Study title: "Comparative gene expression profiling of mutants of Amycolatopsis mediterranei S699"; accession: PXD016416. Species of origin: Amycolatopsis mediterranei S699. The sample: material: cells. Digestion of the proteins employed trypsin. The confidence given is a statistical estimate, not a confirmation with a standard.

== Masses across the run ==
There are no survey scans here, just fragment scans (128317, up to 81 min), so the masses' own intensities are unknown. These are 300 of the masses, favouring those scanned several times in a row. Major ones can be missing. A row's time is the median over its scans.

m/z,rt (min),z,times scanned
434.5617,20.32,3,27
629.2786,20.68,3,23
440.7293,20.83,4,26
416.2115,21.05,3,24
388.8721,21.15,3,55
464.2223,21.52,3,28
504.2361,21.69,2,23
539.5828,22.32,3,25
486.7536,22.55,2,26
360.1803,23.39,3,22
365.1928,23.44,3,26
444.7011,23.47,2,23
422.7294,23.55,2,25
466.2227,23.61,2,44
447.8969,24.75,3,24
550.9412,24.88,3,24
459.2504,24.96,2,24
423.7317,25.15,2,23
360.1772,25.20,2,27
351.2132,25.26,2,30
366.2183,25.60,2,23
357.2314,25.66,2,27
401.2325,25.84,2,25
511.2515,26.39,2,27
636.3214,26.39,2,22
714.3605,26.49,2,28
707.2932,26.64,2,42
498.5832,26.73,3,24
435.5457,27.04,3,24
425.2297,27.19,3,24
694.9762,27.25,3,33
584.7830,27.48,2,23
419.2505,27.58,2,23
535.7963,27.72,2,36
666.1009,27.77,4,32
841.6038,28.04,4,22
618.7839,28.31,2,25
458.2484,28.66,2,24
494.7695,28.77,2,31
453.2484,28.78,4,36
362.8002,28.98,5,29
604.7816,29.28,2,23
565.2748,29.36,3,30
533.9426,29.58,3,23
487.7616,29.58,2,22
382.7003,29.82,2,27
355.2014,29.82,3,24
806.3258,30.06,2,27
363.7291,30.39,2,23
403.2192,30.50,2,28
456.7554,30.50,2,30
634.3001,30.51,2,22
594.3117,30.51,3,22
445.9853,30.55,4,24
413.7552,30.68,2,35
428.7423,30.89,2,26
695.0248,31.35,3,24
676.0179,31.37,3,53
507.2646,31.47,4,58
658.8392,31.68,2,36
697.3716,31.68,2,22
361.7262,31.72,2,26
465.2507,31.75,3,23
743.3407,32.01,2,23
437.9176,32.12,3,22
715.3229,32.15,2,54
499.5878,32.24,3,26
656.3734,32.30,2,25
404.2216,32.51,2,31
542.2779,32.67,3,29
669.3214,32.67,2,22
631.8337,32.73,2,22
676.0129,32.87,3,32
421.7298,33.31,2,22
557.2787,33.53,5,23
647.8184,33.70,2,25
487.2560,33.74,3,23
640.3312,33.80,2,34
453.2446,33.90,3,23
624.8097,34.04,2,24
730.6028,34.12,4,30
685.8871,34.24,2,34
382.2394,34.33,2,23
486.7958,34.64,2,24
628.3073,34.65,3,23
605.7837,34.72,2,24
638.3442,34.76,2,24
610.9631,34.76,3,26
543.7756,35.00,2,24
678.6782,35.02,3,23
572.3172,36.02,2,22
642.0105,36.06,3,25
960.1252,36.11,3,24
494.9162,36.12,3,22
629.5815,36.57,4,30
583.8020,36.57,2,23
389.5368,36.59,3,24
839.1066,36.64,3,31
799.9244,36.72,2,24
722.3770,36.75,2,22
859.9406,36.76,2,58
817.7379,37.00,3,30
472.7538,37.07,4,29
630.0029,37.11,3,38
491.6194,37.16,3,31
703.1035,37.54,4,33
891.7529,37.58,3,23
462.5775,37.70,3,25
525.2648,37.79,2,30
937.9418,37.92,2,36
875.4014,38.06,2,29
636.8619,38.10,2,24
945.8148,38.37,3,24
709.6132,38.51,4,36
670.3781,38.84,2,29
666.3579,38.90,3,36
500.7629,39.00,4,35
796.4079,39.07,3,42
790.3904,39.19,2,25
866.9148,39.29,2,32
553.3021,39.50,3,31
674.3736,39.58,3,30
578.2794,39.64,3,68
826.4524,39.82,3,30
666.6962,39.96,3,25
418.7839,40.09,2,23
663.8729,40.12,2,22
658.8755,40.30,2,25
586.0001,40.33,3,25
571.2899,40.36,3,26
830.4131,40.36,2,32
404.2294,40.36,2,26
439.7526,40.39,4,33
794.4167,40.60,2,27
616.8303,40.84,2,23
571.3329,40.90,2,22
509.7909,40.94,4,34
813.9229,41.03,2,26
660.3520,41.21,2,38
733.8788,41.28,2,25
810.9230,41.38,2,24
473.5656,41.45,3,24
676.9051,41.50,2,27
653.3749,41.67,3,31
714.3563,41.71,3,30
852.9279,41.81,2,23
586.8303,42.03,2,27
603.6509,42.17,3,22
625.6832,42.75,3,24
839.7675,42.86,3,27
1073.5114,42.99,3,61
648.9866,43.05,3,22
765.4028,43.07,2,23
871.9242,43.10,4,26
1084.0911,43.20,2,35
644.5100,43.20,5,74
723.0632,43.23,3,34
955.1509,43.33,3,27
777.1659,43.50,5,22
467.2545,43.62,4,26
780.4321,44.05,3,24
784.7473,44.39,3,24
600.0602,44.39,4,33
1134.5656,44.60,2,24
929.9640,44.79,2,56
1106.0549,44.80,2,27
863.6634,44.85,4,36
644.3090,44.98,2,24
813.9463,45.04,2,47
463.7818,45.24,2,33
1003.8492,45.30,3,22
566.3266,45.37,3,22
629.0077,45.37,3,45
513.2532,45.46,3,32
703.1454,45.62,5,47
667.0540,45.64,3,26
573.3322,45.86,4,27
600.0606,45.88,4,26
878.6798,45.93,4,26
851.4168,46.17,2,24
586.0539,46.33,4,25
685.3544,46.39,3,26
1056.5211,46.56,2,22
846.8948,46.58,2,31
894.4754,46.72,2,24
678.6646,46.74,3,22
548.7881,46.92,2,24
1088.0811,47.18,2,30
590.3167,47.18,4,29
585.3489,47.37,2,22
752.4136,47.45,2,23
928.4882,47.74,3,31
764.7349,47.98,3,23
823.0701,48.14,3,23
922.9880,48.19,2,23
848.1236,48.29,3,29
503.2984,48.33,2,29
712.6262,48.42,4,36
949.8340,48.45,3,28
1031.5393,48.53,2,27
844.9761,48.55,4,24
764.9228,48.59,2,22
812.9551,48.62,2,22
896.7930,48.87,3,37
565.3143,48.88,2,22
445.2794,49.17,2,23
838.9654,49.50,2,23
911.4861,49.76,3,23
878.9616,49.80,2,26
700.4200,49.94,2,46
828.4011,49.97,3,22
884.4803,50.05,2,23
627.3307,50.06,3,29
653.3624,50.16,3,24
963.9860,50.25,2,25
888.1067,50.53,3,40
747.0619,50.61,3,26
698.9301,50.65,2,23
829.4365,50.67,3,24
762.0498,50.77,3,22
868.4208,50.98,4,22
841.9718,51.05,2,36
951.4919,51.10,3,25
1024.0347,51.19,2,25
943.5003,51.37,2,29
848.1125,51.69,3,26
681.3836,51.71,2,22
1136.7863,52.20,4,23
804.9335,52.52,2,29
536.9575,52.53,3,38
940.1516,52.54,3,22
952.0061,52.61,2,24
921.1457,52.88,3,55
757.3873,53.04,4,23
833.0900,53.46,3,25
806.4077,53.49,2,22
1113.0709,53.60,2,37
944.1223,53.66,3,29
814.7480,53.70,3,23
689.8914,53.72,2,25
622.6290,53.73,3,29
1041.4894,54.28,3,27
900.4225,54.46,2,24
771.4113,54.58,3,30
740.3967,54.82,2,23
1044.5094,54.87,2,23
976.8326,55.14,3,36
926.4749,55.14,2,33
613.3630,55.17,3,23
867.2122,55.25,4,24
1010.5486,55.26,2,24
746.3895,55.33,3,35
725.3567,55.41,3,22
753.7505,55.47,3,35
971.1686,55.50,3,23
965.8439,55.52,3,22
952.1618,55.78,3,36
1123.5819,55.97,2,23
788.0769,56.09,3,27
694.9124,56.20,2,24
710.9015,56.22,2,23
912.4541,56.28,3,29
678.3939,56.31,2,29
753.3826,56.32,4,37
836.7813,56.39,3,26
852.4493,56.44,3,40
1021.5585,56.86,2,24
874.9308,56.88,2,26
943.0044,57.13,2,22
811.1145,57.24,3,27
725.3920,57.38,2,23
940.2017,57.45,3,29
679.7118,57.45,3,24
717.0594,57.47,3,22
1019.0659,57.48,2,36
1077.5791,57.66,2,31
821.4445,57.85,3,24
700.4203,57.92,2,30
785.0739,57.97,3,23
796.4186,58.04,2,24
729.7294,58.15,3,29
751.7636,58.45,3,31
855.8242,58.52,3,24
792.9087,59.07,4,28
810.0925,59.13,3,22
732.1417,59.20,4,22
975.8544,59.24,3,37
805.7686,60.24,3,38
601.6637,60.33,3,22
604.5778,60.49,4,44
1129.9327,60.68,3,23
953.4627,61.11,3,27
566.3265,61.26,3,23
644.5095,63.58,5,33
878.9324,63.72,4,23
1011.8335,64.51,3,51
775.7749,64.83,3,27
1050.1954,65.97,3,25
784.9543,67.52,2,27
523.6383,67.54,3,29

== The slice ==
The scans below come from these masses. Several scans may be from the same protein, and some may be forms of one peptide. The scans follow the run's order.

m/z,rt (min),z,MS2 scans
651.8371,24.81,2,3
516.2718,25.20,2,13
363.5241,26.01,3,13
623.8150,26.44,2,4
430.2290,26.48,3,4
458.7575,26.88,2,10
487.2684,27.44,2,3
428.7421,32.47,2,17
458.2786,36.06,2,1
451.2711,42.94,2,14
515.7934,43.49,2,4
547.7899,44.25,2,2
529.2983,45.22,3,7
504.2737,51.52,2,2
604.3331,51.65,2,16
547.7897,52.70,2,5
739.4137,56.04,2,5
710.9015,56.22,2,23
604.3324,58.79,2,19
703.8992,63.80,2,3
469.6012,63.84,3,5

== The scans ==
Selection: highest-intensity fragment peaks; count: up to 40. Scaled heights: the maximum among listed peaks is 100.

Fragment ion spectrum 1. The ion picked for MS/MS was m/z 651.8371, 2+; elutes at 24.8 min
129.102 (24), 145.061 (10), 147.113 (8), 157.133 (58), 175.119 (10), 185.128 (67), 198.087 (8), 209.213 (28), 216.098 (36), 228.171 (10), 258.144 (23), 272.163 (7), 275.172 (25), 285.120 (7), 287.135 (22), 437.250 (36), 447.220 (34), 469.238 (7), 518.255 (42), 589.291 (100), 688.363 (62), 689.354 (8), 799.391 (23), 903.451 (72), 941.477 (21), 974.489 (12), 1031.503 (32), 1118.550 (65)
Possible sequences:
1. LASGASQVAAGDQK [0.99]
Assignments:
129.102 24 y1-H2O
145.061 10 SG internal
147.113 8 y1
157.133 58 a2
175.119 10 none
185.128 67 b2
198.087 8 SQ-H2O internal
209.213 28 none
216.098 36 SQ internal
228.171 10 none
258.144 23 y2-NH3
272.163 7 b3
275.172 25 y2
285.120 7 none
287.135 22 ASQ internal
437.250 36 none
447.220 34 y4
469.238 7 b6-H2O
518.255 42 y5
589.291 100 y6
688.363 62 y7
689.354 8 none
799.391 23 y8-NH3
903.451 72 y9
941.477 21 none
974.489 12 y10
1031.503 32 y11
1118.550 65 y12

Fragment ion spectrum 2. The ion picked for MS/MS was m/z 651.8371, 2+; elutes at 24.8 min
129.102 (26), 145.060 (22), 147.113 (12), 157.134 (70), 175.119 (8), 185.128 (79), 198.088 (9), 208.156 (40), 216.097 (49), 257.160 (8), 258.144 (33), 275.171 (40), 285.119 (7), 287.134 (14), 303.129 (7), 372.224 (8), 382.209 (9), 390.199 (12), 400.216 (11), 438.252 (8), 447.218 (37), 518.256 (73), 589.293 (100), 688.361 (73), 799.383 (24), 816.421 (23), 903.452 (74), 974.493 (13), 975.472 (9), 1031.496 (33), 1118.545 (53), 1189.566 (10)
Same precursor as scan 1 and at about the same time. The peaks in common include scan 1's y2, y4, y5, y6, y7, y9, y10 and y12.
Possible sequences:
1. LASGASQVAAGDQK [0.99]
Assignments:
129.102 26 y1-H2O
145.060 22 SG internal
147.113 12 y1
157.134 70 a2
175.119 8 none
185.128 79 b2
198.088 9 SQ-H2O internal
208.156 40 none
216.097 49 SQ internal
257.160 8 y2-H2O
258.144 33 y2-NH3
275.171 40 y2
285.119 7 none
287.134 14 ASQ internal
303.129 7 SGAS internal
372.224 8 a5
382.209 9 b5-H2O
390.199 12 y3
400.216 11 b5
438.252 8 none
447.218 37 y4
518.256 73 y5
589.293 100 y6
688.361 73 y7
799.383 24 none
816.421 23 y8
903.452 74 y9
974.493 13 y10
975.472 9 none
1031.496 33 none
1118.545 53 y12
1189.566 10 y13

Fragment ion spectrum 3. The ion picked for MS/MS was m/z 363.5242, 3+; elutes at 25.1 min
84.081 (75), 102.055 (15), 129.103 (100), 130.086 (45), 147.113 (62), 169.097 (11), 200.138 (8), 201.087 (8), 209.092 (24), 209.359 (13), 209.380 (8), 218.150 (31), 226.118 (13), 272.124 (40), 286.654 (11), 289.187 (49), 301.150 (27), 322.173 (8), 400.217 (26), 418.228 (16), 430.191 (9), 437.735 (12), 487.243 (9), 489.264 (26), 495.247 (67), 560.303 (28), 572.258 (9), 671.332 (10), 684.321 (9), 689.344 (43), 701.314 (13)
Possible sequences:
1. VD[Carbamidomethyl]KEAAEAAK [0.40]
2. [Carbamidomethyl]-VDKEAAEAAK [0.25]
3. VDKE[Carbamidomethyl]AAEAAK [0.10]
4. something else [0.25]
Assignments, taking the likeliest candidate:
84.081 75 imm K-NH3
102.055 15 imm E
129.103 100 y1-H2O
130.086 45 y1-NH3
147.113 62 y1
169.097 11 none
200.138 8 y2-H2O
201.087 8 EA internal
209.092 24 none
209.359 13 none
209.380 8 none
218.150 31 y2
226.118 13 none
272.124 40 b2
286.654 11 none
289.187 49 y3
301.150 27 D[Carbamidomethyl]K internal
322.173 8 none
400.217 26 b3
418.228 16 y4
430.191 9 D[Carbamidomethyl]KE internal
437.735 12 none
487.243 9 none
489.264 26 y5
495.247 67 y9++
560.303 28 y6
572.258 9 none
671.332 10 b6
684.321 9 none
689.344 43 y7
701.314 13 none

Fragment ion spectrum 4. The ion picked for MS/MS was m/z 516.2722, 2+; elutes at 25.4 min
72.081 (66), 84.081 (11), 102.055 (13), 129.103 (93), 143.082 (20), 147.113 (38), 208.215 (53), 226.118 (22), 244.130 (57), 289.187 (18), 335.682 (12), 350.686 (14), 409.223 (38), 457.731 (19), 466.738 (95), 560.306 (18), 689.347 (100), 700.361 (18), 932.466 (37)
Possible sequences:
1. VDKEAAEAAK [0.99]
Assignments:
72.081 66 imm V
84.081 11 imm K-NH3
102.055 13 imm E
129.103 93 y1-H2O
143.082 20 AA internal
147.113 38 y1
208.215 53 none
226.118 22 none
244.130 57 DK internal
289.187 18 y3
335.682 12 none
350.686 14 none
409.223 38 y8++
457.731 19 y9-H2O++
466.738 95 y9++
560.306 18 y6
689.347 100 y7
700.361 18 none
932.466 37 y9

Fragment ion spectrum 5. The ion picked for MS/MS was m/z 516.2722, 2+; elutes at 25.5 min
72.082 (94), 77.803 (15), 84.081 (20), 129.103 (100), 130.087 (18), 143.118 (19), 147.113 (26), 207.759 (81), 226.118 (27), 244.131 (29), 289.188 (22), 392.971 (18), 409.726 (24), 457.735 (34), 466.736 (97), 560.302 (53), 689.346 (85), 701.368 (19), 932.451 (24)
Same precursor as scan 4 and at about the same time. Shared peaks include that scan's y1, y3, y6, y7, y9 and y9++.
Possible sequences:
1. VDKEAAEAAK [0.99]
Assignments:
72.082 94 imm V
77.803 15 none
84.081 20 imm K-NH3
129.103 100 y1-H2O
130.087 18 y1-NH3
143.118 19 none
147.113 26 y1
207.759 81 none
226.118 27 none
244.131 29 DK internal
289.188 22 y3
392.971 18 none
409.726 24 none
457.735 34 y9-H2O++
466.736 97 y9++
560.302 53 y6
689.346 85 y7
701.368 19 none
932.451 24 y9

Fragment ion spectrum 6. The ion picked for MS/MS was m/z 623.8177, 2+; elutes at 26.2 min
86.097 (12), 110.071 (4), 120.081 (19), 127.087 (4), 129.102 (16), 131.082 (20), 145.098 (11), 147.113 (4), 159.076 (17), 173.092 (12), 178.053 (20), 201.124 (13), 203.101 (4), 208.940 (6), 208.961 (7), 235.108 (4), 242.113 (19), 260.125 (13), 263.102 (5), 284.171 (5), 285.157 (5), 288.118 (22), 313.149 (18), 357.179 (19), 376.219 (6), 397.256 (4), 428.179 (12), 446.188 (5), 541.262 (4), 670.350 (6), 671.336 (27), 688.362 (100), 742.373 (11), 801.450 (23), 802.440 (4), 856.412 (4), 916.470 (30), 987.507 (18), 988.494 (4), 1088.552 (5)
Possible sequences:
1. SATADLPSQTQK [0.99]
Assignments:
86.097 12 imm L/I
110.071 4 none
120.081 19 none
127.087 4 none
129.102 16 y1-H2O
131.082 20 a2
145.098 11 AT-CO internal
147.113 4 y1
159.076 17 b2
173.092 12 AT internal
178.053 20 none
201.124 13 none
203.101 4 none
208.940 6 none
208.961 7 none
235.108 4 none
242.113 19 b3-H2O
260.125 13 b3
263.102 5 none
284.171 5 none
285.157 5 none
288.118 22 TAD internal
313.149 18 b4-H2O
357.179 19 none
376.219 6 y3
397.256 4 none
428.179 12 b5-H2O
446.188 5 b5
541.262 4 b6-H2O
670.350 6 y6-H2O
671.336 27 y6-NH3
688.362 100 y6
742.373 11 none
801.450 23 y7
802.440 4 none
856.412 4 none
916.470 30 y8
987.507 18 y9
988.494 4 none
1088.552 5 y10

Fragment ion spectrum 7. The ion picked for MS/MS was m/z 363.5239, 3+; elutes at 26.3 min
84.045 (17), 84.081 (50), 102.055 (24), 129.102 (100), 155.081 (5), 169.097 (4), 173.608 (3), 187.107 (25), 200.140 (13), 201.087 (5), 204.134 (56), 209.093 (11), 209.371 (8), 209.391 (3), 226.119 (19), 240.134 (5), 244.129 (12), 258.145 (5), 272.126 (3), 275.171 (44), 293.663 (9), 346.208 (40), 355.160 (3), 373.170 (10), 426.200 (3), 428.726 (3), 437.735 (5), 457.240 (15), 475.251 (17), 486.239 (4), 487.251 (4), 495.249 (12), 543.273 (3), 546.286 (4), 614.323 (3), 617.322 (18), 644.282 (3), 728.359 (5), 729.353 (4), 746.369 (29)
Possible sequences: not identified

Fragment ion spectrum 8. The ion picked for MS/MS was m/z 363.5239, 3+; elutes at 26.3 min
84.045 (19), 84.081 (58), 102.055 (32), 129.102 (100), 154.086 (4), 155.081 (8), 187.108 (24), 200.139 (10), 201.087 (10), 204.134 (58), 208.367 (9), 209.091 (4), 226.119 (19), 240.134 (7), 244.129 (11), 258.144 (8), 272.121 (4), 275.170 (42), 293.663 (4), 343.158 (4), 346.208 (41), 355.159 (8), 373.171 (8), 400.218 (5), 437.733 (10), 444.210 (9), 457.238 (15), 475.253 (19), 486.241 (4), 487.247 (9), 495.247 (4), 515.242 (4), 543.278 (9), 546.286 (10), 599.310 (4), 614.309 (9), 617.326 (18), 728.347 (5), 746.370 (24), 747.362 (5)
Possible sequences: not identified

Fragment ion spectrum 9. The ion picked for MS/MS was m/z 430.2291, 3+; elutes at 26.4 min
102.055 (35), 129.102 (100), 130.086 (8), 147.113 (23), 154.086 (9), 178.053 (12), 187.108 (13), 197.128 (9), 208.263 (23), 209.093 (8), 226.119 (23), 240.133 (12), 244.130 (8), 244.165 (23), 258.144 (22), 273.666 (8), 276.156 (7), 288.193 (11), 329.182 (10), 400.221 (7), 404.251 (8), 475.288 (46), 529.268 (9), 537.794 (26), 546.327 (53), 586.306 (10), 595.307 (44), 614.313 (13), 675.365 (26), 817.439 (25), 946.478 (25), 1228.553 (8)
Compared with scan 4, this peptide measures about 257.14 Da heavier. The peaks in common include scan 4's y1. Shifted by that mass, divided by the ion's charge: that scan's y3 to 546.327 (y5 here), y6 to 817.439 (y8 here), y7 to 946.478 (y9 here), y8++ to 537.794 (y10++ here), y9++ to 595.307 (y11++ here).
Possible sequences:
1. VDKEAAEAAKEK [0.99]
Assignments:
102.055 35 imm E
129.102 100 y1-H2O
130.086 8 y1-NH3
147.113 23 y1
154.086 9 none
178.053 12 none
187.108 13 a2
197.128 9 none
208.263 23 none
209.093 8 none
226.119 23 none
240.133 12 none
244.130 8 DK internal
244.165 23 none
258.144 22 y2-H2O
273.666 8 y5++
276.156 7 y2
288.193 11 none
329.182 10 y6-H2O++
400.221 7 y8-H2O++
404.251 8 y3
475.288 46 y4
529.268 9 none
537.794 26 y10++
546.327 53 y5
586.306 10 y11-H2O++
595.307 44 y11++
614.313 13 b6
675.365 26 y6
817.439 25 y8
946.478 25 y9
1228.553 8 none

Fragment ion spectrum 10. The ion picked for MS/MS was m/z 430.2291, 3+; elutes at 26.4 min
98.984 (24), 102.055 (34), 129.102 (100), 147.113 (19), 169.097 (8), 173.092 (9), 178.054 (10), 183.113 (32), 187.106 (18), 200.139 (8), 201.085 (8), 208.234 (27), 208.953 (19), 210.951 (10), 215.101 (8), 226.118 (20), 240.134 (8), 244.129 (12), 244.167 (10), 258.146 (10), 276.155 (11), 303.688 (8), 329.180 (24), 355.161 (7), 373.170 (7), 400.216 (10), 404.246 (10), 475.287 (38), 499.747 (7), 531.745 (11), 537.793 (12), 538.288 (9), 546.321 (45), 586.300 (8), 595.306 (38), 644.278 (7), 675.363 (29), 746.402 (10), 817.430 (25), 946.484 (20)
Same precursor as scan 9 and at about the same time. Recurring here: that scan's y3, y4, y5, y6, y8, y9, y10++ and y11++.
Possible sequences:
1. VDKEAAEAAKEK [0.99]
Assignments:
98.984 24 none
102.055 34 imm E
129.102 100 y1-H2O
147.113 19 y1
169.097 8 none
173.092 9 EA-CO internal
178.054 10 none
183.113 32 none
187.106 18 a2
200.139 8 AK internal
201.085 8 EA internal
208.234 27 none
208.953 19 none
210.951 10 none
215.101 8 b2
226.118 20 none
240.134 8 none
244.129 12 DK internal
244.167 10 none
258.146 10 y2-H2O
276.155 11 y2
303.688 8 none
329.180 24 y6-H2O++
355.161 7 DKE-H2O internal
373.170 7 DKE internal
400.216 10 y8-H2O++
404.246 10 y3
475.287 38 y4
499.747 7 none
531.745 11 none
537.793 12 y10++
538.288 9 none
546.321 45 y5
586.300 8 y11-H2O++
595.306 38 y11++
644.278 7 none
675.363 29 y6
746.402 10 y7
817.430 25 y8
946.484 20 y9

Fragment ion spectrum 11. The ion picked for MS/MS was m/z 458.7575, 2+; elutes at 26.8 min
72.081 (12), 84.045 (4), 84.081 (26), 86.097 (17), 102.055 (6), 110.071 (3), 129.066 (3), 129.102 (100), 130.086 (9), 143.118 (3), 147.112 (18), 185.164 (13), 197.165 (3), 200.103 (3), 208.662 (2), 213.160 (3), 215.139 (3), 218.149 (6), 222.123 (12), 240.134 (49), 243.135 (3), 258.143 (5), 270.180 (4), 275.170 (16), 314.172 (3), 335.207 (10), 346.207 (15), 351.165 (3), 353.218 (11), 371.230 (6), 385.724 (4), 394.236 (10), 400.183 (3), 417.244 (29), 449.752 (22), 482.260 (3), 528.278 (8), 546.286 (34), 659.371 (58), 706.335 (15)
Possible sequences:
1. EKLEAAGAK [0.99]
Assignments:
72.081 12 none
84.045 4 imm E-H2O
84.081 26 imm K-NH3
86.097 17 imm L/I
102.055 6 a1
110.071 3 none
129.066 3 AG internal
129.102 100 y1-H2O
130.086 9 y1-NH3
143.118 3 none
147.112 18 y1
185.164 13 none
197.165 3 none
200.103 3 AAG internal
208.662 2 none
213.160 3 none
215.139 3 LE-CO internal
218.149 6 y2
222.123 12 none
240.134 49 b2-H2O
243.135 3 LE internal
258.143 5 b2
270.180 4 none
275.170 16 y3
314.172 3 LEA internal
335.207 10 none
346.207 15 y4
351.165 3 none
353.218 11 b3-H2O
371.230 6 b3
385.724 4 y8-NH3++
394.236 10 y8++
400.183 3 none
417.244 29 y5
449.752 22 precursor-H2O++
482.260 3 b4-H2O
528.278 8 y6-H2O
546.286 34 y6
659.371 58 y7
706.335 15 none

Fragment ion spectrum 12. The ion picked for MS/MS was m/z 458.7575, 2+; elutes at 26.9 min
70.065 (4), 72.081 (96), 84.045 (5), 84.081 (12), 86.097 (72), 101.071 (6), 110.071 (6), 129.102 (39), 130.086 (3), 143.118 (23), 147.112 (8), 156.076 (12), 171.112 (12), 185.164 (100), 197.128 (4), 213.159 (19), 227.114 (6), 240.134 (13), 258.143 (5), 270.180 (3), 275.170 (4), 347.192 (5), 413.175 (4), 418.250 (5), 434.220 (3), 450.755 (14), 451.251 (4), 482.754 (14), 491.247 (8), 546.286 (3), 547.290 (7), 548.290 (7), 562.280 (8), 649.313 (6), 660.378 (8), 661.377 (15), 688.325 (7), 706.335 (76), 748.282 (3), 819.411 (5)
Same precursor as scan 11 and at about the same time. The peaks in common include scan 11's b2, y1, y3 and y6.
Possible sequences:
1. EKLEAAGAK [0.98]
Assignments:
70.065 4 none
72.081 96 none
84.045 5 imm E-H2O
84.081 12 imm K-NH3
86.097 72 imm L/I
101.071 6 none
110.071 6 none
129.102 39 y1-H2O
130.086 3 y1-NH3
143.118 23 none
147.112 8 y1
156.076 12 none
171.112 12 none
185.164 100 none
197.128 4 none
213.159 19 none
227.114 6 none
240.134 13 b2-H2O
258.143 5 b2
270.180 3 none
275.170 4 y3
347.192 5 none
413.175 4 none
418.250 5 none
434.220 3 none
450.755 14 none
451.251 4 none
482.754 14 none
491.247 8 none
546.286 3 y6
547.290 7 none
548.290 7 none
562.280 8 none
649.313 6 none
660.378 8 none
661.377 15 none
688.325 7 none
706.335 76 none
748.282 3 none
819.411 5 none

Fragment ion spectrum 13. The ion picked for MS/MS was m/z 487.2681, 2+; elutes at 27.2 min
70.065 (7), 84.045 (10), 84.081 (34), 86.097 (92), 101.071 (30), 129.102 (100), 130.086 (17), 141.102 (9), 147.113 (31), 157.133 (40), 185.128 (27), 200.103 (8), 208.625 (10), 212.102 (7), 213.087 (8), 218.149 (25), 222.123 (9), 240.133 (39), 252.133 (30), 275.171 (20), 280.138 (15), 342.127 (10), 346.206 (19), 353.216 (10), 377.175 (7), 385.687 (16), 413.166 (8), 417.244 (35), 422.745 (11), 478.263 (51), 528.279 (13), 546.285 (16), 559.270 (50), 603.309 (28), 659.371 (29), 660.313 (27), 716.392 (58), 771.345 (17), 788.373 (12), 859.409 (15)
Compared with scan 11, this peptide measures about 57.02 Da heavier. Recurring here: scan 11's y1, y2, y3, y4 and y5. Moved by the same mass, divided by the ion's charge: that scan's y6 to 603.309, y7 to 716.392, y8++ to 422.745.
Possible sequences:
1. EKLE[Carbamidomethyl]AAGAK [0.75]
2. something else [0.25]
Assignments:
70.065 7 none
84.045 10 imm E-H2O
84.081 34 imm K-NH3
86.097 92 imm L/I
101.071 30 none
129.102 100 y1-H2O
130.086 17 y1-NH3
141.102 9 none
147.113 31 y1
157.133 40 none
185.128 27 none
200.103 8 AAG internal
208.625 10 none
212.102 7 none
213.087 8 none
218.149 25 y2
222.123 9 none
240.133 39 b2-H2O
252.133 30 none
275.171 20 y3
280.138 15 none
342.127 10 none
346.206 19 y4
353.216 10 b3-H2O
377.175 7 none
385.687 16 none
413.166 8 none
417.244 35 y5
422.745 11 y8++
478.263 51 precursor-H2O++
528.279 13 none
546.285 16 none
559.270 50 none
603.309 28 y6
659.371 29 none
660.313 27 none
716.392 58 y7
771.345 17 none
788.373 12 none
859.409 15 none

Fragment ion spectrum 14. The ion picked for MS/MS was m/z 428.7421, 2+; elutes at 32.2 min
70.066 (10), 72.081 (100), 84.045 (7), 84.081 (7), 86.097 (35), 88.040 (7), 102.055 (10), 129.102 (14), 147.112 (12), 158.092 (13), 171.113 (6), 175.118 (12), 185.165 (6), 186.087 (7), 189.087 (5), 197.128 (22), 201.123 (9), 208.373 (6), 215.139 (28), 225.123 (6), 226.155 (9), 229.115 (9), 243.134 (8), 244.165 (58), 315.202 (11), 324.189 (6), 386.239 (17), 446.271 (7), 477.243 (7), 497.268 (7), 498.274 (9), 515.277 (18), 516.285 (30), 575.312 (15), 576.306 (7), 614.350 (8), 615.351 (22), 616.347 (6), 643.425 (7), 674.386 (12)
Possible sequences:
1. ELVEAAPK [0.99]
Assignments:
70.066 10 imm P
72.081 100 imm V
84.045 7 imm E-H2O
84.081 7 imm K-NH3
86.097 35 imm L/I
88.040 7 none
102.055 10 a1
129.102 14 y1-H2O
147.112 12 y1
158.092 13 none
171.113 6 none
175.118 12 none
185.165 6 none
186.087 7 none
189.087 5 none
197.128 22 none
201.123 9 none
208.373 6 none
215.139 28 a2
225.123 6 b2-H2O
226.155 9 y2-H2O
229.115 9 none
243.134 8 b2
244.165 58 y2
315.202 11 y3
324.189 6 b3-H2O
386.239 17 y4
446.271 7 none
477.243 7 none
497.268 7 y5-H2O
498.274 9 none
515.277 18 y5
516.285 30 none
575.312 15 none
576.306 7 none
614.350 8 y6
615.351 22 none
616.347 6 none
643.425 7 none
674.386 12 none

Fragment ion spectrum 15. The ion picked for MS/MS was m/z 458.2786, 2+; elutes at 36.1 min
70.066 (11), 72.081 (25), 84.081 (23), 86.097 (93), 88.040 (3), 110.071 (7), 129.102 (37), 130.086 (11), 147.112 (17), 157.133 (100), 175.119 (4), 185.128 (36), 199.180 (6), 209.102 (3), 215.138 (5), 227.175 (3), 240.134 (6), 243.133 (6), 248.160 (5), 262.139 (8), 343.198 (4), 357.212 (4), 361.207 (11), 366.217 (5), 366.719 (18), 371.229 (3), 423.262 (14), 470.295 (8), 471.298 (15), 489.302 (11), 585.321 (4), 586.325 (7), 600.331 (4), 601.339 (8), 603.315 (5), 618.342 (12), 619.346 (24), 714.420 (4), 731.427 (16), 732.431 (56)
Possible sequences:
1. ALLEKVDK [0.99]
Assignments:
70.066 11 none
72.081 25 imm V
84.081 23 imm K-NH3
86.097 93 imm L/I
88.040 3 imm D
110.071 7 none
129.102 37 y1-H2O
130.086 11 y1-NH3
147.112 17 y1
157.133 100 a2
175.119 4 none
185.128 36 b2
199.180 6 LL-CO internal
209.102 3 none
215.138 5 LE-CO internal
227.175 3 LL internal
240.134 6 none
243.133 6 LE internal
248.160 5 none
262.139 8 y2
343.198 4 y3-H2O
357.212 4 y6-H2O++
361.207 11 y3
366.217 5 y6++
366.719 18 none
371.229 3 LEK internal
423.262 14 none
470.295 8 LEKV internal
471.298 15 none
489.302 11 y4
585.321 4 none
586.325 7 none
600.331 4 y5-H2O
601.339 8 none
603.315 5 none
618.342 12 y5
619.346 24 none
714.420 4 none
731.427 16 y6
732.431 56 none

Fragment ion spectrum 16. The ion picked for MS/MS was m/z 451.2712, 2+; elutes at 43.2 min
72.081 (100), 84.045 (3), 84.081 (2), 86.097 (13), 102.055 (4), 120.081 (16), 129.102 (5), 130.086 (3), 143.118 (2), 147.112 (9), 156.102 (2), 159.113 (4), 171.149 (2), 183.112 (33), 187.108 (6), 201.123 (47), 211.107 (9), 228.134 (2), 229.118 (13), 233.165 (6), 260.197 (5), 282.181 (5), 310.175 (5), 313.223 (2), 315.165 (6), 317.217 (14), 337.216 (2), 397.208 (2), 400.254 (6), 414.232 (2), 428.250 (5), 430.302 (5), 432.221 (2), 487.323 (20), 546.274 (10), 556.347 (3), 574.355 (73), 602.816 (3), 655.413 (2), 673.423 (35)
Possible sequences:
1. EVVSGLGLK [0.99]
Assignments:
72.081 100 imm V
84.045 3 imm E-H2O
84.081 2 imm K-NH3
86.097 13 imm L/I
102.055 4 a1
120.081 16 none
129.102 5 y1-H2O
130.086 3 y1-NH3
143.118 2 none
147.112 9 y1
156.102 2 none
159.113 4 VS-CO internal
171.149 2 none
183.112 33 none
187.108 6 VS internal
201.123 47 a2
211.107 9 b2-H2O
228.134 2 GLG internal
229.118 13 b2
233.165 6 none
260.197 5 y2
282.181 5 none
310.175 5 b3-H2O
313.223 2 none
315.165 6 SGLG internal
317.217 14 y3
337.216 2 y7++
397.208 2 b4-H2O
400.254 6 none
414.232 2 none
428.250 5 none
430.302 5 y4
432.221 2 none
487.323 20 y5
546.274 10 none
556.347 3 y6-H2O
574.355 73 y6
602.816 3 none
655.413 2 y7-H2O
673.423 35 y7

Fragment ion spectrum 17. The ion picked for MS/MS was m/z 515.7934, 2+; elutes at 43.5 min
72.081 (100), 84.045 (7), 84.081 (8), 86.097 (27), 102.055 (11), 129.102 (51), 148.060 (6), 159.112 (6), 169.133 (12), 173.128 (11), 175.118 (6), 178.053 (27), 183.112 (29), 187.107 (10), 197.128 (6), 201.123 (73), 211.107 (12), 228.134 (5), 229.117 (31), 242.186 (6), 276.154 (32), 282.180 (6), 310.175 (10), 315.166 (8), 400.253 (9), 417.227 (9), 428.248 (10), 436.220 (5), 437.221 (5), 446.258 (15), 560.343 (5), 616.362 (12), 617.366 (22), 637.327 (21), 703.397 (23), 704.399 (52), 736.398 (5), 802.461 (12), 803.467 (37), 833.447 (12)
Compared with scan 16, the neutral mass is about 129.04 Da heavier. Shared peaks include that scan's b2. Shifted by that mass: that scan's y1 to 276.154 (y2 here), y3 to 446.258 (y4 here), y5 to 616.362 (y6 here), y6 to 703.397 (y7 here), y7 to 802.461 (y8 here).
Possible sequences:
1. EVVSGLGLKE [0.99]
Assignments:
72.081 100 imm V
84.045 7 imm E-H2O
84.081 8 imm K-NH3
86.097 27 imm L/I
102.055 11 a1
129.102 51 none
148.060 6 y1
159.112 6 VS-CO internal
169.133 12 none
173.128 11 none
175.118 6 none
178.053 27 none
183.112 29 none
187.107 10 VS internal
197.128 6 none
201.123 73 a2
211.107 12 b2-H2O
228.134 5 GLG internal
229.117 31 b2
242.186 6 LK internal
276.154 32 y2
282.180 6 none
310.175 10 b3-H2O
315.166 8 SGLG internal
400.253 9 none
417.227 9 none
428.248 10 y4-H2O
436.220 5 none
437.221 5 none
446.258 15 y4
560.343 5 none
616.362 12 y6
617.366 22 none
637.327 21 none
703.397 23 y7
704.399 52 none
736.398 5 none
802.461 12 y8
803.467 37 none
833.447 12 none

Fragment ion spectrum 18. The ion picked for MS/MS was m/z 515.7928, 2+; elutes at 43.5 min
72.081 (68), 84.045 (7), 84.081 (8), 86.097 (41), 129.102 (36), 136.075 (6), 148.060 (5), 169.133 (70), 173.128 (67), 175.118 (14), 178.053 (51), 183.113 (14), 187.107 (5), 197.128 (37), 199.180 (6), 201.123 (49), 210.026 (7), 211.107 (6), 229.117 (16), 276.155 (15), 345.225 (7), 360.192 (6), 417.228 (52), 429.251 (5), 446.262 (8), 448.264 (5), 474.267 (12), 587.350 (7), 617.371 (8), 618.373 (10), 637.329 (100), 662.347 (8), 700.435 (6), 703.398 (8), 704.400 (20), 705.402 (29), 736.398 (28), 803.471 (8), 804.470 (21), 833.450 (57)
Same precursor as scan 17 and at about the same time. The peaks in common include that scan's b2, y1, y2, y4 and y7.
Possible sequences:
1. EVVSGLGLKE [0.75]
2. something else [0.25]
Assignments:
72.081 68 imm V
84.045 7 imm E-H2O
84.081 8 imm K-NH3
86.097 41 imm L/I
129.102 36 none
136.075 6 none
148.060 5 y1
169.133 70 none
173.128 67 none
175.118 14 none
178.053 51 none
183.113 14 none
187.107 5 none
197.128 37 none
199.180 6 none
201.123 49 a2
210.026 7 none
211.107 6 b2-H2O
229.117 16 b2
276.155 15 y2
345.225 7 none
360.192 6 none
417.228 52 none
429.251 5 none
446.262 8 y4
448.264 5 none
474.267 12 none
587.350 7 none
617.371 8 none
618.373 10 none
637.329 100 none
662.347 8 none
700.435 6 none
703.398 8 y7
704.400 20 none
705.402 29 none
736.398 28 none
803.471 8 none
804.470 21 none
833.450 57 none

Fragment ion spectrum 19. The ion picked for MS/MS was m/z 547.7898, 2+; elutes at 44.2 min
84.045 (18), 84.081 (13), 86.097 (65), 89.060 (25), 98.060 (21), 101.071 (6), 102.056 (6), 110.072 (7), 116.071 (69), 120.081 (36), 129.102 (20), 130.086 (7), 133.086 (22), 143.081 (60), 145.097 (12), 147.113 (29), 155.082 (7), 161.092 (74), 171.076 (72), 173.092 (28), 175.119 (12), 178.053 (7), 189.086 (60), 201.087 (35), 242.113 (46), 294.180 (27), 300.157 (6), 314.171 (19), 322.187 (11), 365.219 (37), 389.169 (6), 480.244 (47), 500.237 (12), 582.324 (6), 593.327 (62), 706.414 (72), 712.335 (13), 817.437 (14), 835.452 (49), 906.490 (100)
Possible sequences:
1. STAELIDAFK [0.99]
Assignments:
84.045 18 imm E-H2O
84.081 13 imm K-NH3
86.097 65 imm L/I
89.060 25 none
98.060 21 none
101.071 6 none
102.056 6 imm E
110.072 7 none
116.071 69 none
120.081 36 imm F
129.102 20 y1-H2O
130.086 7 y1-NH3
133.086 22 none
143.081 60 none
145.097 12 TA-CO internal
147.113 29 y1
155.082 7 TA-H2O internal
161.092 74 a2
171.076 72 b2-H2O
173.092 28 TA internal
175.119 12 none
178.053 7 none
189.086 60 b2
201.087 35 AE internal
242.113 46 b3-H2O
294.180 27 y2
300.157 6 IDA internal
314.171 19 AEL internal
322.187 11 none
365.219 37 y3
389.169 6 b4
480.244 47 y4
500.237 12 none
582.324 6 none
593.327 62 y5
706.414 72 y6
712.335 13 none
817.437 14 y7-H2O
835.452 49 y7
906.490 100 y8

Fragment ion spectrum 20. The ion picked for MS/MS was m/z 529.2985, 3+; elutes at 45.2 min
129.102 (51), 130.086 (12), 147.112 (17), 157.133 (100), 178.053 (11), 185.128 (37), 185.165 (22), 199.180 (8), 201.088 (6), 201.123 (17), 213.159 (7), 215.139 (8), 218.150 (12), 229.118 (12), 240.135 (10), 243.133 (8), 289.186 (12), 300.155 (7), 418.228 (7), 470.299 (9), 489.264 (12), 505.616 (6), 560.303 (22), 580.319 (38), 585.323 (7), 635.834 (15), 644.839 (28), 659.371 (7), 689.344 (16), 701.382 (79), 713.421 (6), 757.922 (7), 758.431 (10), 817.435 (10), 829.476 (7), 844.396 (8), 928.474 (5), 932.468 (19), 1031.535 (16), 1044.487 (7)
Against scan 4, this peptide measures about 554.34 Da heavier. The peaks in common include that scan's y1, y3, y6, y7 and y9.
Possible sequences:
1. ALLEKVDKEAAEAAK [0.99]
Assignments:
129.102 51 y1-H2O
130.086 12 y1-NH3
147.112 17 y1
157.133 100 a2
178.053 11 none
185.128 37 b2
185.165 22 none
199.180 8 none
201.088 6 EA internal
201.123 17 y2-NH3
213.159 7 none
215.139 8 LE-CO internal
218.150 12 y2
229.118 12 none
240.135 10 none
243.133 8 LE internal
289.186 12 y3
300.155 7 none
418.228 7 y4
470.299 9 LEKV internal
489.264 12 y5
505.616 6 y14+++
560.303 22 y6
580.319 38 y11++
585.323 7 none
635.834 15 y12-H2O++
644.839 28 y12++
659.371 7 none
689.344 16 y7
701.382 79 y13++
713.421 6 none
757.922 7 y14++
758.431 10 none
817.435 10 y8
829.476 7 none
844.396 8 none
928.474 5 none
932.468 19 y9
1031.535 16 y10
1044.487 7 none

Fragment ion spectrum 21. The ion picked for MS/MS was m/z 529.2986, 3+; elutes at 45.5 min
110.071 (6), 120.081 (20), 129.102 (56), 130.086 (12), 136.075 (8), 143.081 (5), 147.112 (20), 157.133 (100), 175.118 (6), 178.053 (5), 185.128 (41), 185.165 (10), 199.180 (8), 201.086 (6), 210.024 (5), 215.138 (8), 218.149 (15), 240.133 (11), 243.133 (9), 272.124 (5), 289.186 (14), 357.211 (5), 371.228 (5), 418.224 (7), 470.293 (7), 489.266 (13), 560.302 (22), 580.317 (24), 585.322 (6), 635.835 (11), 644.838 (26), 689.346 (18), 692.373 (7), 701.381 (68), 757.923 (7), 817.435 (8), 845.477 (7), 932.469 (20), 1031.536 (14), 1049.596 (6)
The same precursor as scan 20 and at about the same time. Shared peaks include scan 20's y7, y8, y9, y10, y11++, y12++, y13++ and y14++.
Possible sequences:
1. ALLEKVDKEAAEAAK [0.99]
Assignments:
110.071 6 none
120.081 20 none
129.102 56 y1-H2O
130.086 12 y1-NH3
136.075 8 none
143.081 5 AA internal
147.112 20 y1
157.133 100 a2
175.118 6 none
178.053 5 none
185.128 41 b2
185.165 10 none
199.180 8 none
201.086 6 EA internal
210.024 5 none
215.138 8 LE-CO internal
218.149 15 y2
240.133 11 none
243.133 9 LE internal
272.124 5 EAA internal
289.186 14 y3
357.211 5 EKV internal
371.228 5 LEK internal
418.224 7 y4
470.293 7 LEKV internal
489.266 13 y5
560.302 22 y6
580.317 24 y11++
585.322 6 none
635.835 11 y12-H2O++
644.838 26 y12++
689.346 18 y7
692.373 7 y13-H2O++
701.381 68 y13++
757.923 7 y14++
817.435 8 y8
845.477 7 none
932.469 20 y9
1031.536 14 y10
1049.596 6 none

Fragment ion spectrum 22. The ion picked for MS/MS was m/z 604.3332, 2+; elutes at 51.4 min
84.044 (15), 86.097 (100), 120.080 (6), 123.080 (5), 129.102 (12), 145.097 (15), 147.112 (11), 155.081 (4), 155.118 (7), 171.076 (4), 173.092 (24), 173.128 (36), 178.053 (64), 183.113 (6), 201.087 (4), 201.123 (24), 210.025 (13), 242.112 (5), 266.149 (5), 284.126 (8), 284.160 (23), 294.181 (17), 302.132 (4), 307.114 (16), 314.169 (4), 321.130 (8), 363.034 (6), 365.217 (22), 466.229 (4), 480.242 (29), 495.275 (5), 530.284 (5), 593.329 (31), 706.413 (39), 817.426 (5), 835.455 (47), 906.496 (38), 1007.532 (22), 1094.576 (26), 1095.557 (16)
Against scan 19, the neutral mass is about 113.09 Da heavier. Shared peaks include scan 19's y1, y2, y3, y4, y5, y6, y7 and y8.
Possible sequences:
1. LSTAELIDAFK [0.99]
Assignments:
84.044 15 imm E-H2O
86.097 100 imm L/I
120.080 6 imm F
123.080 5 none
129.102 12 y1-H2O
145.097 15 TA-CO internal
147.112 11 y1
155.081 4 TA-H2O internal
155.118 7 none
171.076 4 none
173.092 24 TA internal
173.128 36 a2
178.053 64 none
183.113 6 b2-H2O
201.087 4 AE internal
201.123 24 b2
210.025 13 none
242.112 5 none
266.149 5 none
284.126 8 TAE-H2O internal
284.160 23 b3-H2O
294.181 17 y2
302.132 4 TAE internal
307.114 16 none
314.169 4 AEL internal
321.130 8 none
363.034 6 none
365.217 22 y3
466.229 4 none
480.242 29 y4
495.275 5 y9-H2O++
530.284 5 none
593.329 31 y5
706.413 39 y6
817.426 5 none
835.455 47 y7
906.496 38 y8
1007.532 22 y9
1094.576 26 y10
1095.557 16 none

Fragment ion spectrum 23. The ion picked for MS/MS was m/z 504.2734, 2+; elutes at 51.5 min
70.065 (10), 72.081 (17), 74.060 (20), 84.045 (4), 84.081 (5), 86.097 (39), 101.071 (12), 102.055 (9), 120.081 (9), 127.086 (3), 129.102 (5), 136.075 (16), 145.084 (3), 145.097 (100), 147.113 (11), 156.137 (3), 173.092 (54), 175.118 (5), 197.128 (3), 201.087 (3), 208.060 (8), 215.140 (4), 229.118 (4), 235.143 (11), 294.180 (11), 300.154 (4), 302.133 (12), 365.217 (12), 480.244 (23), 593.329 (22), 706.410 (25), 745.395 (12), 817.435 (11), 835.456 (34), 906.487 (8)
Against scan 19, this peptide measures about 87.03 Da lighter. Recurring here: scan 19's y1, y2, y3, y4, y5, y6, y7 and y8. Moved by the same mass: that scan's b4 to 302.133 (b3 here).
Possible sequences:
1. TAELIDAFK [0.99]
Assignments:
70.065 10 none
72.081 17 none
74.060 20 a1
84.045 4 imm E-H2O
84.081 5 imm K-NH3
86.097 39 imm L/I
101.071 12 none
102.055 9 imm E
120.081 9 imm F
127.086 3 none
129.102 5 y1-H2O
136.075 16 none
145.084 3 none
145.097 100 a2
147.113 11 y1
156.137 3 none
173.092 54 b2
175.118 5 none
197.128 3 none
201.087 3 AE internal
208.060 8 none
215.140 4 none
229.118 4 ID internal
235.143 11 none
294.180 11 y2
300.154 4 IDA internal
302.133 12 b3
365.217 12 y3
480.244 23 y4
593.329 22 y5
706.410 25 y6
745.395 12 none
817.435 11 y7-H2O
835.456 34 y7
906.487 8 y8

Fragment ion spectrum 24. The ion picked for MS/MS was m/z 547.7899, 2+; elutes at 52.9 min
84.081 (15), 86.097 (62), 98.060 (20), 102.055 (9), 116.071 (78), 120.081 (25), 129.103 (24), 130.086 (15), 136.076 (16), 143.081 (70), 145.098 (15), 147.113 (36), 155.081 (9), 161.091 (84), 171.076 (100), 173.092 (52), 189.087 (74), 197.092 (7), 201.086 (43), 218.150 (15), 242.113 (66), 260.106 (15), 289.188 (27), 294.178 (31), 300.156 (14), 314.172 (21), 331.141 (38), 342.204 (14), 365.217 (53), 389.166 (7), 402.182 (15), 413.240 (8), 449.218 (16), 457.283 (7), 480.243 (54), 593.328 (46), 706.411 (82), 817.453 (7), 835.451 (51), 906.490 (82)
Same precursor as scan 19, but 9 min later. Shared peaks include scan 19's y1, y2, y3, y4, y5, y6, y7 and y8.
Possible sequences:
1. STAELIDAFK [0.99]
Assignments:
84.081 15 imm K-NH3
86.097 62 imm L/I
98.060 20 none
102.055 9 imm E
116.071 78 none
120.081 25 imm F
129.103 24 y1-H2O
130.086 15 y1-NH3
136.076 16 none
143.081 70 none
145.098 15 TA-CO internal
147.113 36 y1
155.081 9 TA-H2O internal
161.091 84 a2
171.076 100 b2-H2O
173.092 52 TA internal
189.087 74 b2
197.092 7 none
201.086 43 AE internal
218.150 15 none
242.113 66 b3-H2O
260.106 15 none
289.188 27 none
294.178 31 y2
300.156 14 IDA internal
314.172 21 AEL internal
331.141 38 none
342.204 14 LID internal
365.217 53 y3
389.166 7 b4
402.182 15 none
413.240 8 LIDA internal
449.218 16 none
457.283 7 none
480.243 54 y4
593.328 46 y5
706.411 82 y6
817.453 7 none
835.451 51 y7
906.490 82 y8

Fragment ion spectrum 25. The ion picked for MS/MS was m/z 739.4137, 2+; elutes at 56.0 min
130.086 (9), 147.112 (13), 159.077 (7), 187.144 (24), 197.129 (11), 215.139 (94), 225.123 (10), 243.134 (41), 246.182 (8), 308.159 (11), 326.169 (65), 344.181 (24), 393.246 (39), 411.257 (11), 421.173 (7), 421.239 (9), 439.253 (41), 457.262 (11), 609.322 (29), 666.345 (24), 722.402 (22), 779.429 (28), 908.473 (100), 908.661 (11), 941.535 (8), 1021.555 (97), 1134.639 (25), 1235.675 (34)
Possible sequences:
1. ELTLLELSE[Carbamidomethyl]FVK [0.50]
2. ELTLLE[Carbamidomethyl]LSEFVK [0.20]
3. something else [0.30]
Assignments, taking the likeliest candidate:
130.086 9 y1-NH3
147.112 13 y1
159.077 7 none
187.144 24 none
197.129 11 none
215.139 94 a2
225.123 10 b2-H2O
243.134 41 b2
246.182 8 y2
308.159 11 none
326.169 65 b3-H2O
344.181 24 b3
393.246 39 y3
411.257 11 none
421.173 7 SE[Carbamidomethyl]F internal
421.239 9 none
439.253 41 b4-H2O
457.262 11 b4
609.322 29 none
666.345 24 y5
722.402 22 none
779.429 28 y6
908.473 100 y7
908.661 11 none
941.535 8 none
1021.555 97 y8
1134.639 25 y9
1235.675 34 none

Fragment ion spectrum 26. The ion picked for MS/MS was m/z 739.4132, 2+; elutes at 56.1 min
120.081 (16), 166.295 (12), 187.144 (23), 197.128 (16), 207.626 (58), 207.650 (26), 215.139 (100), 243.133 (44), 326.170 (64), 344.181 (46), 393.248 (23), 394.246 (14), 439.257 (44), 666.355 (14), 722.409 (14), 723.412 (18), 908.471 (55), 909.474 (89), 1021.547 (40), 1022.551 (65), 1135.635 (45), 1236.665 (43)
Possible sequences:
1. ELTLLE[Carbamidomethyl]LSEFVK [0.60]
2. ELTLLELSE[Carbamidomethyl]FVK [0.15]
3. something else [0.25]
Assignments, taking the likeliest candidate:
120.081 16 imm F
166.295 12 none
187.144 23 none
197.128 16 none
207.626 58 none
207.650 26 none
215.139 100 a2
243.133 44 b2
326.170 64 b3-H2O
344.181 46 b3
393.248 23 y3
394.246 14 none
439.257 44 b4-H2O
666.355 14 none
722.409 14 y6
723.412 18 none
908.471 55 y7
909.474 89 none
1021.547 40 y8
1022.551 65 none
1135.635 45 none
1236.665 43 none

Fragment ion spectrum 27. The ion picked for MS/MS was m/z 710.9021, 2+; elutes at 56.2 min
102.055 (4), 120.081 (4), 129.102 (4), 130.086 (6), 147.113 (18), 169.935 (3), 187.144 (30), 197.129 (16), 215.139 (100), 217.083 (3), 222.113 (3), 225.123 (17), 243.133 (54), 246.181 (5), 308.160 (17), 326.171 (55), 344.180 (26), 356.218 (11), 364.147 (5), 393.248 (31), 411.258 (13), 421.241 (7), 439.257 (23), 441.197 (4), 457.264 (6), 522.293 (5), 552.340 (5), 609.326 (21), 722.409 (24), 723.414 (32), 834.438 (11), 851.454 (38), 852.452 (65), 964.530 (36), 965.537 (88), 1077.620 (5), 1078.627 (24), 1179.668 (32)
Possible sequences:
1. ELTLLELSEFVK [0.99]
Assignments:
102.055 4 a1
120.081 4 imm F
129.102 4 y1-H2O
130.086 6 y1-NH3
147.113 18 y1
169.935 3 none
187.144 30 none
197.129 16 none
215.139 100 a2
217.083 3 SE internal
222.113 3 none
225.123 17 b2-H2O
243.133 54 b2
246.181 5 y2
308.160 17 none
326.171 55 b3-H2O
344.180 26 b3
356.218 11 LLE internal
364.147 5 SEF internal
393.248 31 y3
411.258 13 none
421.241 7 none
439.257 23 b4-H2O
441.197 4 none
457.264 6 b4
522.293 5 y4
552.340 5 b5-H2O
609.326 21 y5
722.409 24 y6
723.414 32 none
834.438 11 y7-NH3
851.454 38 y7
852.452 65 none
964.530 36 y8
965.537 88 none
1077.620 5 y9
1078.627 24 none
1179.668 32 none

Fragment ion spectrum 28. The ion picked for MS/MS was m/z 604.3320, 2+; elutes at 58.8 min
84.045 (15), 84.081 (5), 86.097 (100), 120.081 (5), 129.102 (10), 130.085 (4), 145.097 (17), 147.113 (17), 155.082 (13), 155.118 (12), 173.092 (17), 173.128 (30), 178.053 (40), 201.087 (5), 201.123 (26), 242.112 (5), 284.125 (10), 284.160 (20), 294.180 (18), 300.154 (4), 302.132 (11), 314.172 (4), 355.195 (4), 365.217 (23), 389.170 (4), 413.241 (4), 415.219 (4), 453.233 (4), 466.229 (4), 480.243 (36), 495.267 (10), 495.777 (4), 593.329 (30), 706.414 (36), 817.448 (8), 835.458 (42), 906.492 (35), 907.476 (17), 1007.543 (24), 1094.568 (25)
The same precursor as scan 22, but 7 min later. Shared peaks include scan 22's y3, y4, y5, y6, y7, y8, y9 and y10.
Possible sequences:
1. LSTAELIDAFK [0.99]
Assignments:
84.045 15 imm E-H2O
84.081 5 imm K-NH3
86.097 100 imm L/I
120.081 5 imm F
129.102 10 y1-H2O
130.085 4 y1-NH3
145.097 17 TA-CO internal
147.113 17 y1
155.082 13 TA-H2O internal
155.118 12 none
173.092 17 TA internal
173.128 30 a2
178.053 40 none
201.087 5 AE internal
201.123 26 b2
242.112 5 none
284.125 10 TAE-H2O internal
284.160 20 b3-H2O
294.180 18 y2
300.154 4 IDA internal
302.132 11 TAE internal
314.172 4 AEL internal
355.195 4 b4-H2O
365.217 23 y3
389.170 4 none
413.241 4 LIDA internal
415.219 4 TAEL internal
453.233 4 none
466.229 4 none
480.243 36 y4
495.267 10 y9-H2O++
495.777 4 none
593.329 30 y5
706.414 36 y6
817.448 8 y7-H2O
835.458 42 y7
906.492 35 y8
907.476 17 none
1007.543 24 y9
1094.568 25 y10

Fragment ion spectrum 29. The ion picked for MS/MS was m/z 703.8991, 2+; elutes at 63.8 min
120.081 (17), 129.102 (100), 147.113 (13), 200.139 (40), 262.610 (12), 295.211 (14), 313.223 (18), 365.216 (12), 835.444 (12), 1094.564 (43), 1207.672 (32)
Relative to scan 22, the neutral mass is about 199.13 Da heavier. The peaks in common include that scan's y1, y3, y7 and y10.
Possible sequences:
1. AKLSTAELIDAFK [0.90]
Assignments:
120.081 17 imm F
129.102 100 y1-H2O
147.113 13 y1
200.139 40 b2
262.610 12 none
295.211 14 b3-H2O
313.223 18 b3
365.216 12 y3
835.444 12 y7
1094.564 43 y10
1207.672 32 y11

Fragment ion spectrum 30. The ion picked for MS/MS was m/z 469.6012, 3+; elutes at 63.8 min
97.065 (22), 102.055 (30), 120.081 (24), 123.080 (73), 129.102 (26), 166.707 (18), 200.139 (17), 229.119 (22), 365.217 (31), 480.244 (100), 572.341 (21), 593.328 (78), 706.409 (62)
Against scan 22, the neutral mass is about 199.13 Da heavier. Shared peaks include scan 22's y3, y4, y5 and y6.
Possible sequences:
1. AKLSTAELIDAFK [0.99]
Assignments:
97.065 22 none
102.055 30 imm E
120.081 24 imm F
123.080 73 none
129.102 26 y1-H2O
166.707 18 none
200.139 17 b2
229.119 22 ID internal
365.217 31 y3
480.244 100 y4
572.341 21 b6
593.328 78 y5
706.409 62 y6

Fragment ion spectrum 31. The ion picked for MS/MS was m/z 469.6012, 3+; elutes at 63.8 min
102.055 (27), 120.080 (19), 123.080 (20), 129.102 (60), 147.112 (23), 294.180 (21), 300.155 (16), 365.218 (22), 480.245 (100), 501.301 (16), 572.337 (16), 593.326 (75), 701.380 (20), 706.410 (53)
The same precursor as scan 30 and at about the same time. Recurring here: that scan's b6, y3, y4, y5 and y6.
Possible sequences:
1. AKLSTAELIDAFK [0.99]
Assignments:
102.055 27 imm E
120.080 19 imm F
123.080 20 none
129.102 60 y1-H2O
147.112 23 y1
294.180 21 y2
300.155 16 IDA internal
365.218 22 y3
480.245 100 y4
501.301 16 b5
572.337 16 b6
593.326 75 y5
701.380 20 b7
706.410 53 y6

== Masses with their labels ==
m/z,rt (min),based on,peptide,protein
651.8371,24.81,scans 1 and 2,LASGASQVAAGDQK,ABC-2 type transporter transmembrane domain-containing protein (A0A9R0P1S6)
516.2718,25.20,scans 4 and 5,VDKEAAEAAK,rplL
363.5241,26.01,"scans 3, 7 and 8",VD[Carbamidomethyl]KEAAEAAK (only a guess),"rplL, if the peptide is right"
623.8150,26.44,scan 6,SATADLPSQTQK,ABC-2 type transporter transmembrane domain-containing protein (A0A9R0P1S6)
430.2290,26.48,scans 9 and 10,VDKEAAEAAKEK,rplL
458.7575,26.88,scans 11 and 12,EKLEAAGAK,rplL
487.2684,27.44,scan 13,EKLE[Carbamidomethyl]AAGAK (uncertain),"rplL, if the peptide is right"
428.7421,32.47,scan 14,ELVEAAPK,rplL
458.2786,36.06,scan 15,ALLEKVDK,rplL
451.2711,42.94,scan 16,EVVSGLGLK,rplL
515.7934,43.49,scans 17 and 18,EVVSGLGLKE,rplL
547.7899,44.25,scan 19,STAELIDAFK,rplL
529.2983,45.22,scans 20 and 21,ALLEKVDKEAAEAAK,rplL
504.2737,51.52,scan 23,TAELIDAFK,rplL
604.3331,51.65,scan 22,LSTAELIDAFK,rplL
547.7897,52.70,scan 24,STAELIDAFK,rplL
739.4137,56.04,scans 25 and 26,ELTLLE[Carbamidomethyl]LSEFVK (uncertain),"rplL, if the peptide is right"
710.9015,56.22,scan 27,ELTLLELSEFVK,rplL
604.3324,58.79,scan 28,LSTAELIDAFK,rplL
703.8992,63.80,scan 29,AKLSTAELIDAFK,rplL
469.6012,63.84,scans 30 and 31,AKLSTAELIDAFK,rplL

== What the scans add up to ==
- Scans 1, 2 and 6: 2 peptides of ABC-2 type transporter transmembrane domain-containing protein (RAM_31430, A0A9R0P1S6). These scans cover residues 230-255 of its 632 residues.
- Scans 4, 5, 9, 10, 11, 12, 14, 15, 16, 17, 19, 20, 21, 22, 23, 24, 27, 28, 29, 30 and 31: 13 peptides of Large ribosomal subunit protein bL12 (rplL, A0A9R0NR79). These scans cover residues 2-26, 80-89 and 92-123 of its 127 residues. Scans 3, 13, 18, 25 and 26 may belong here too.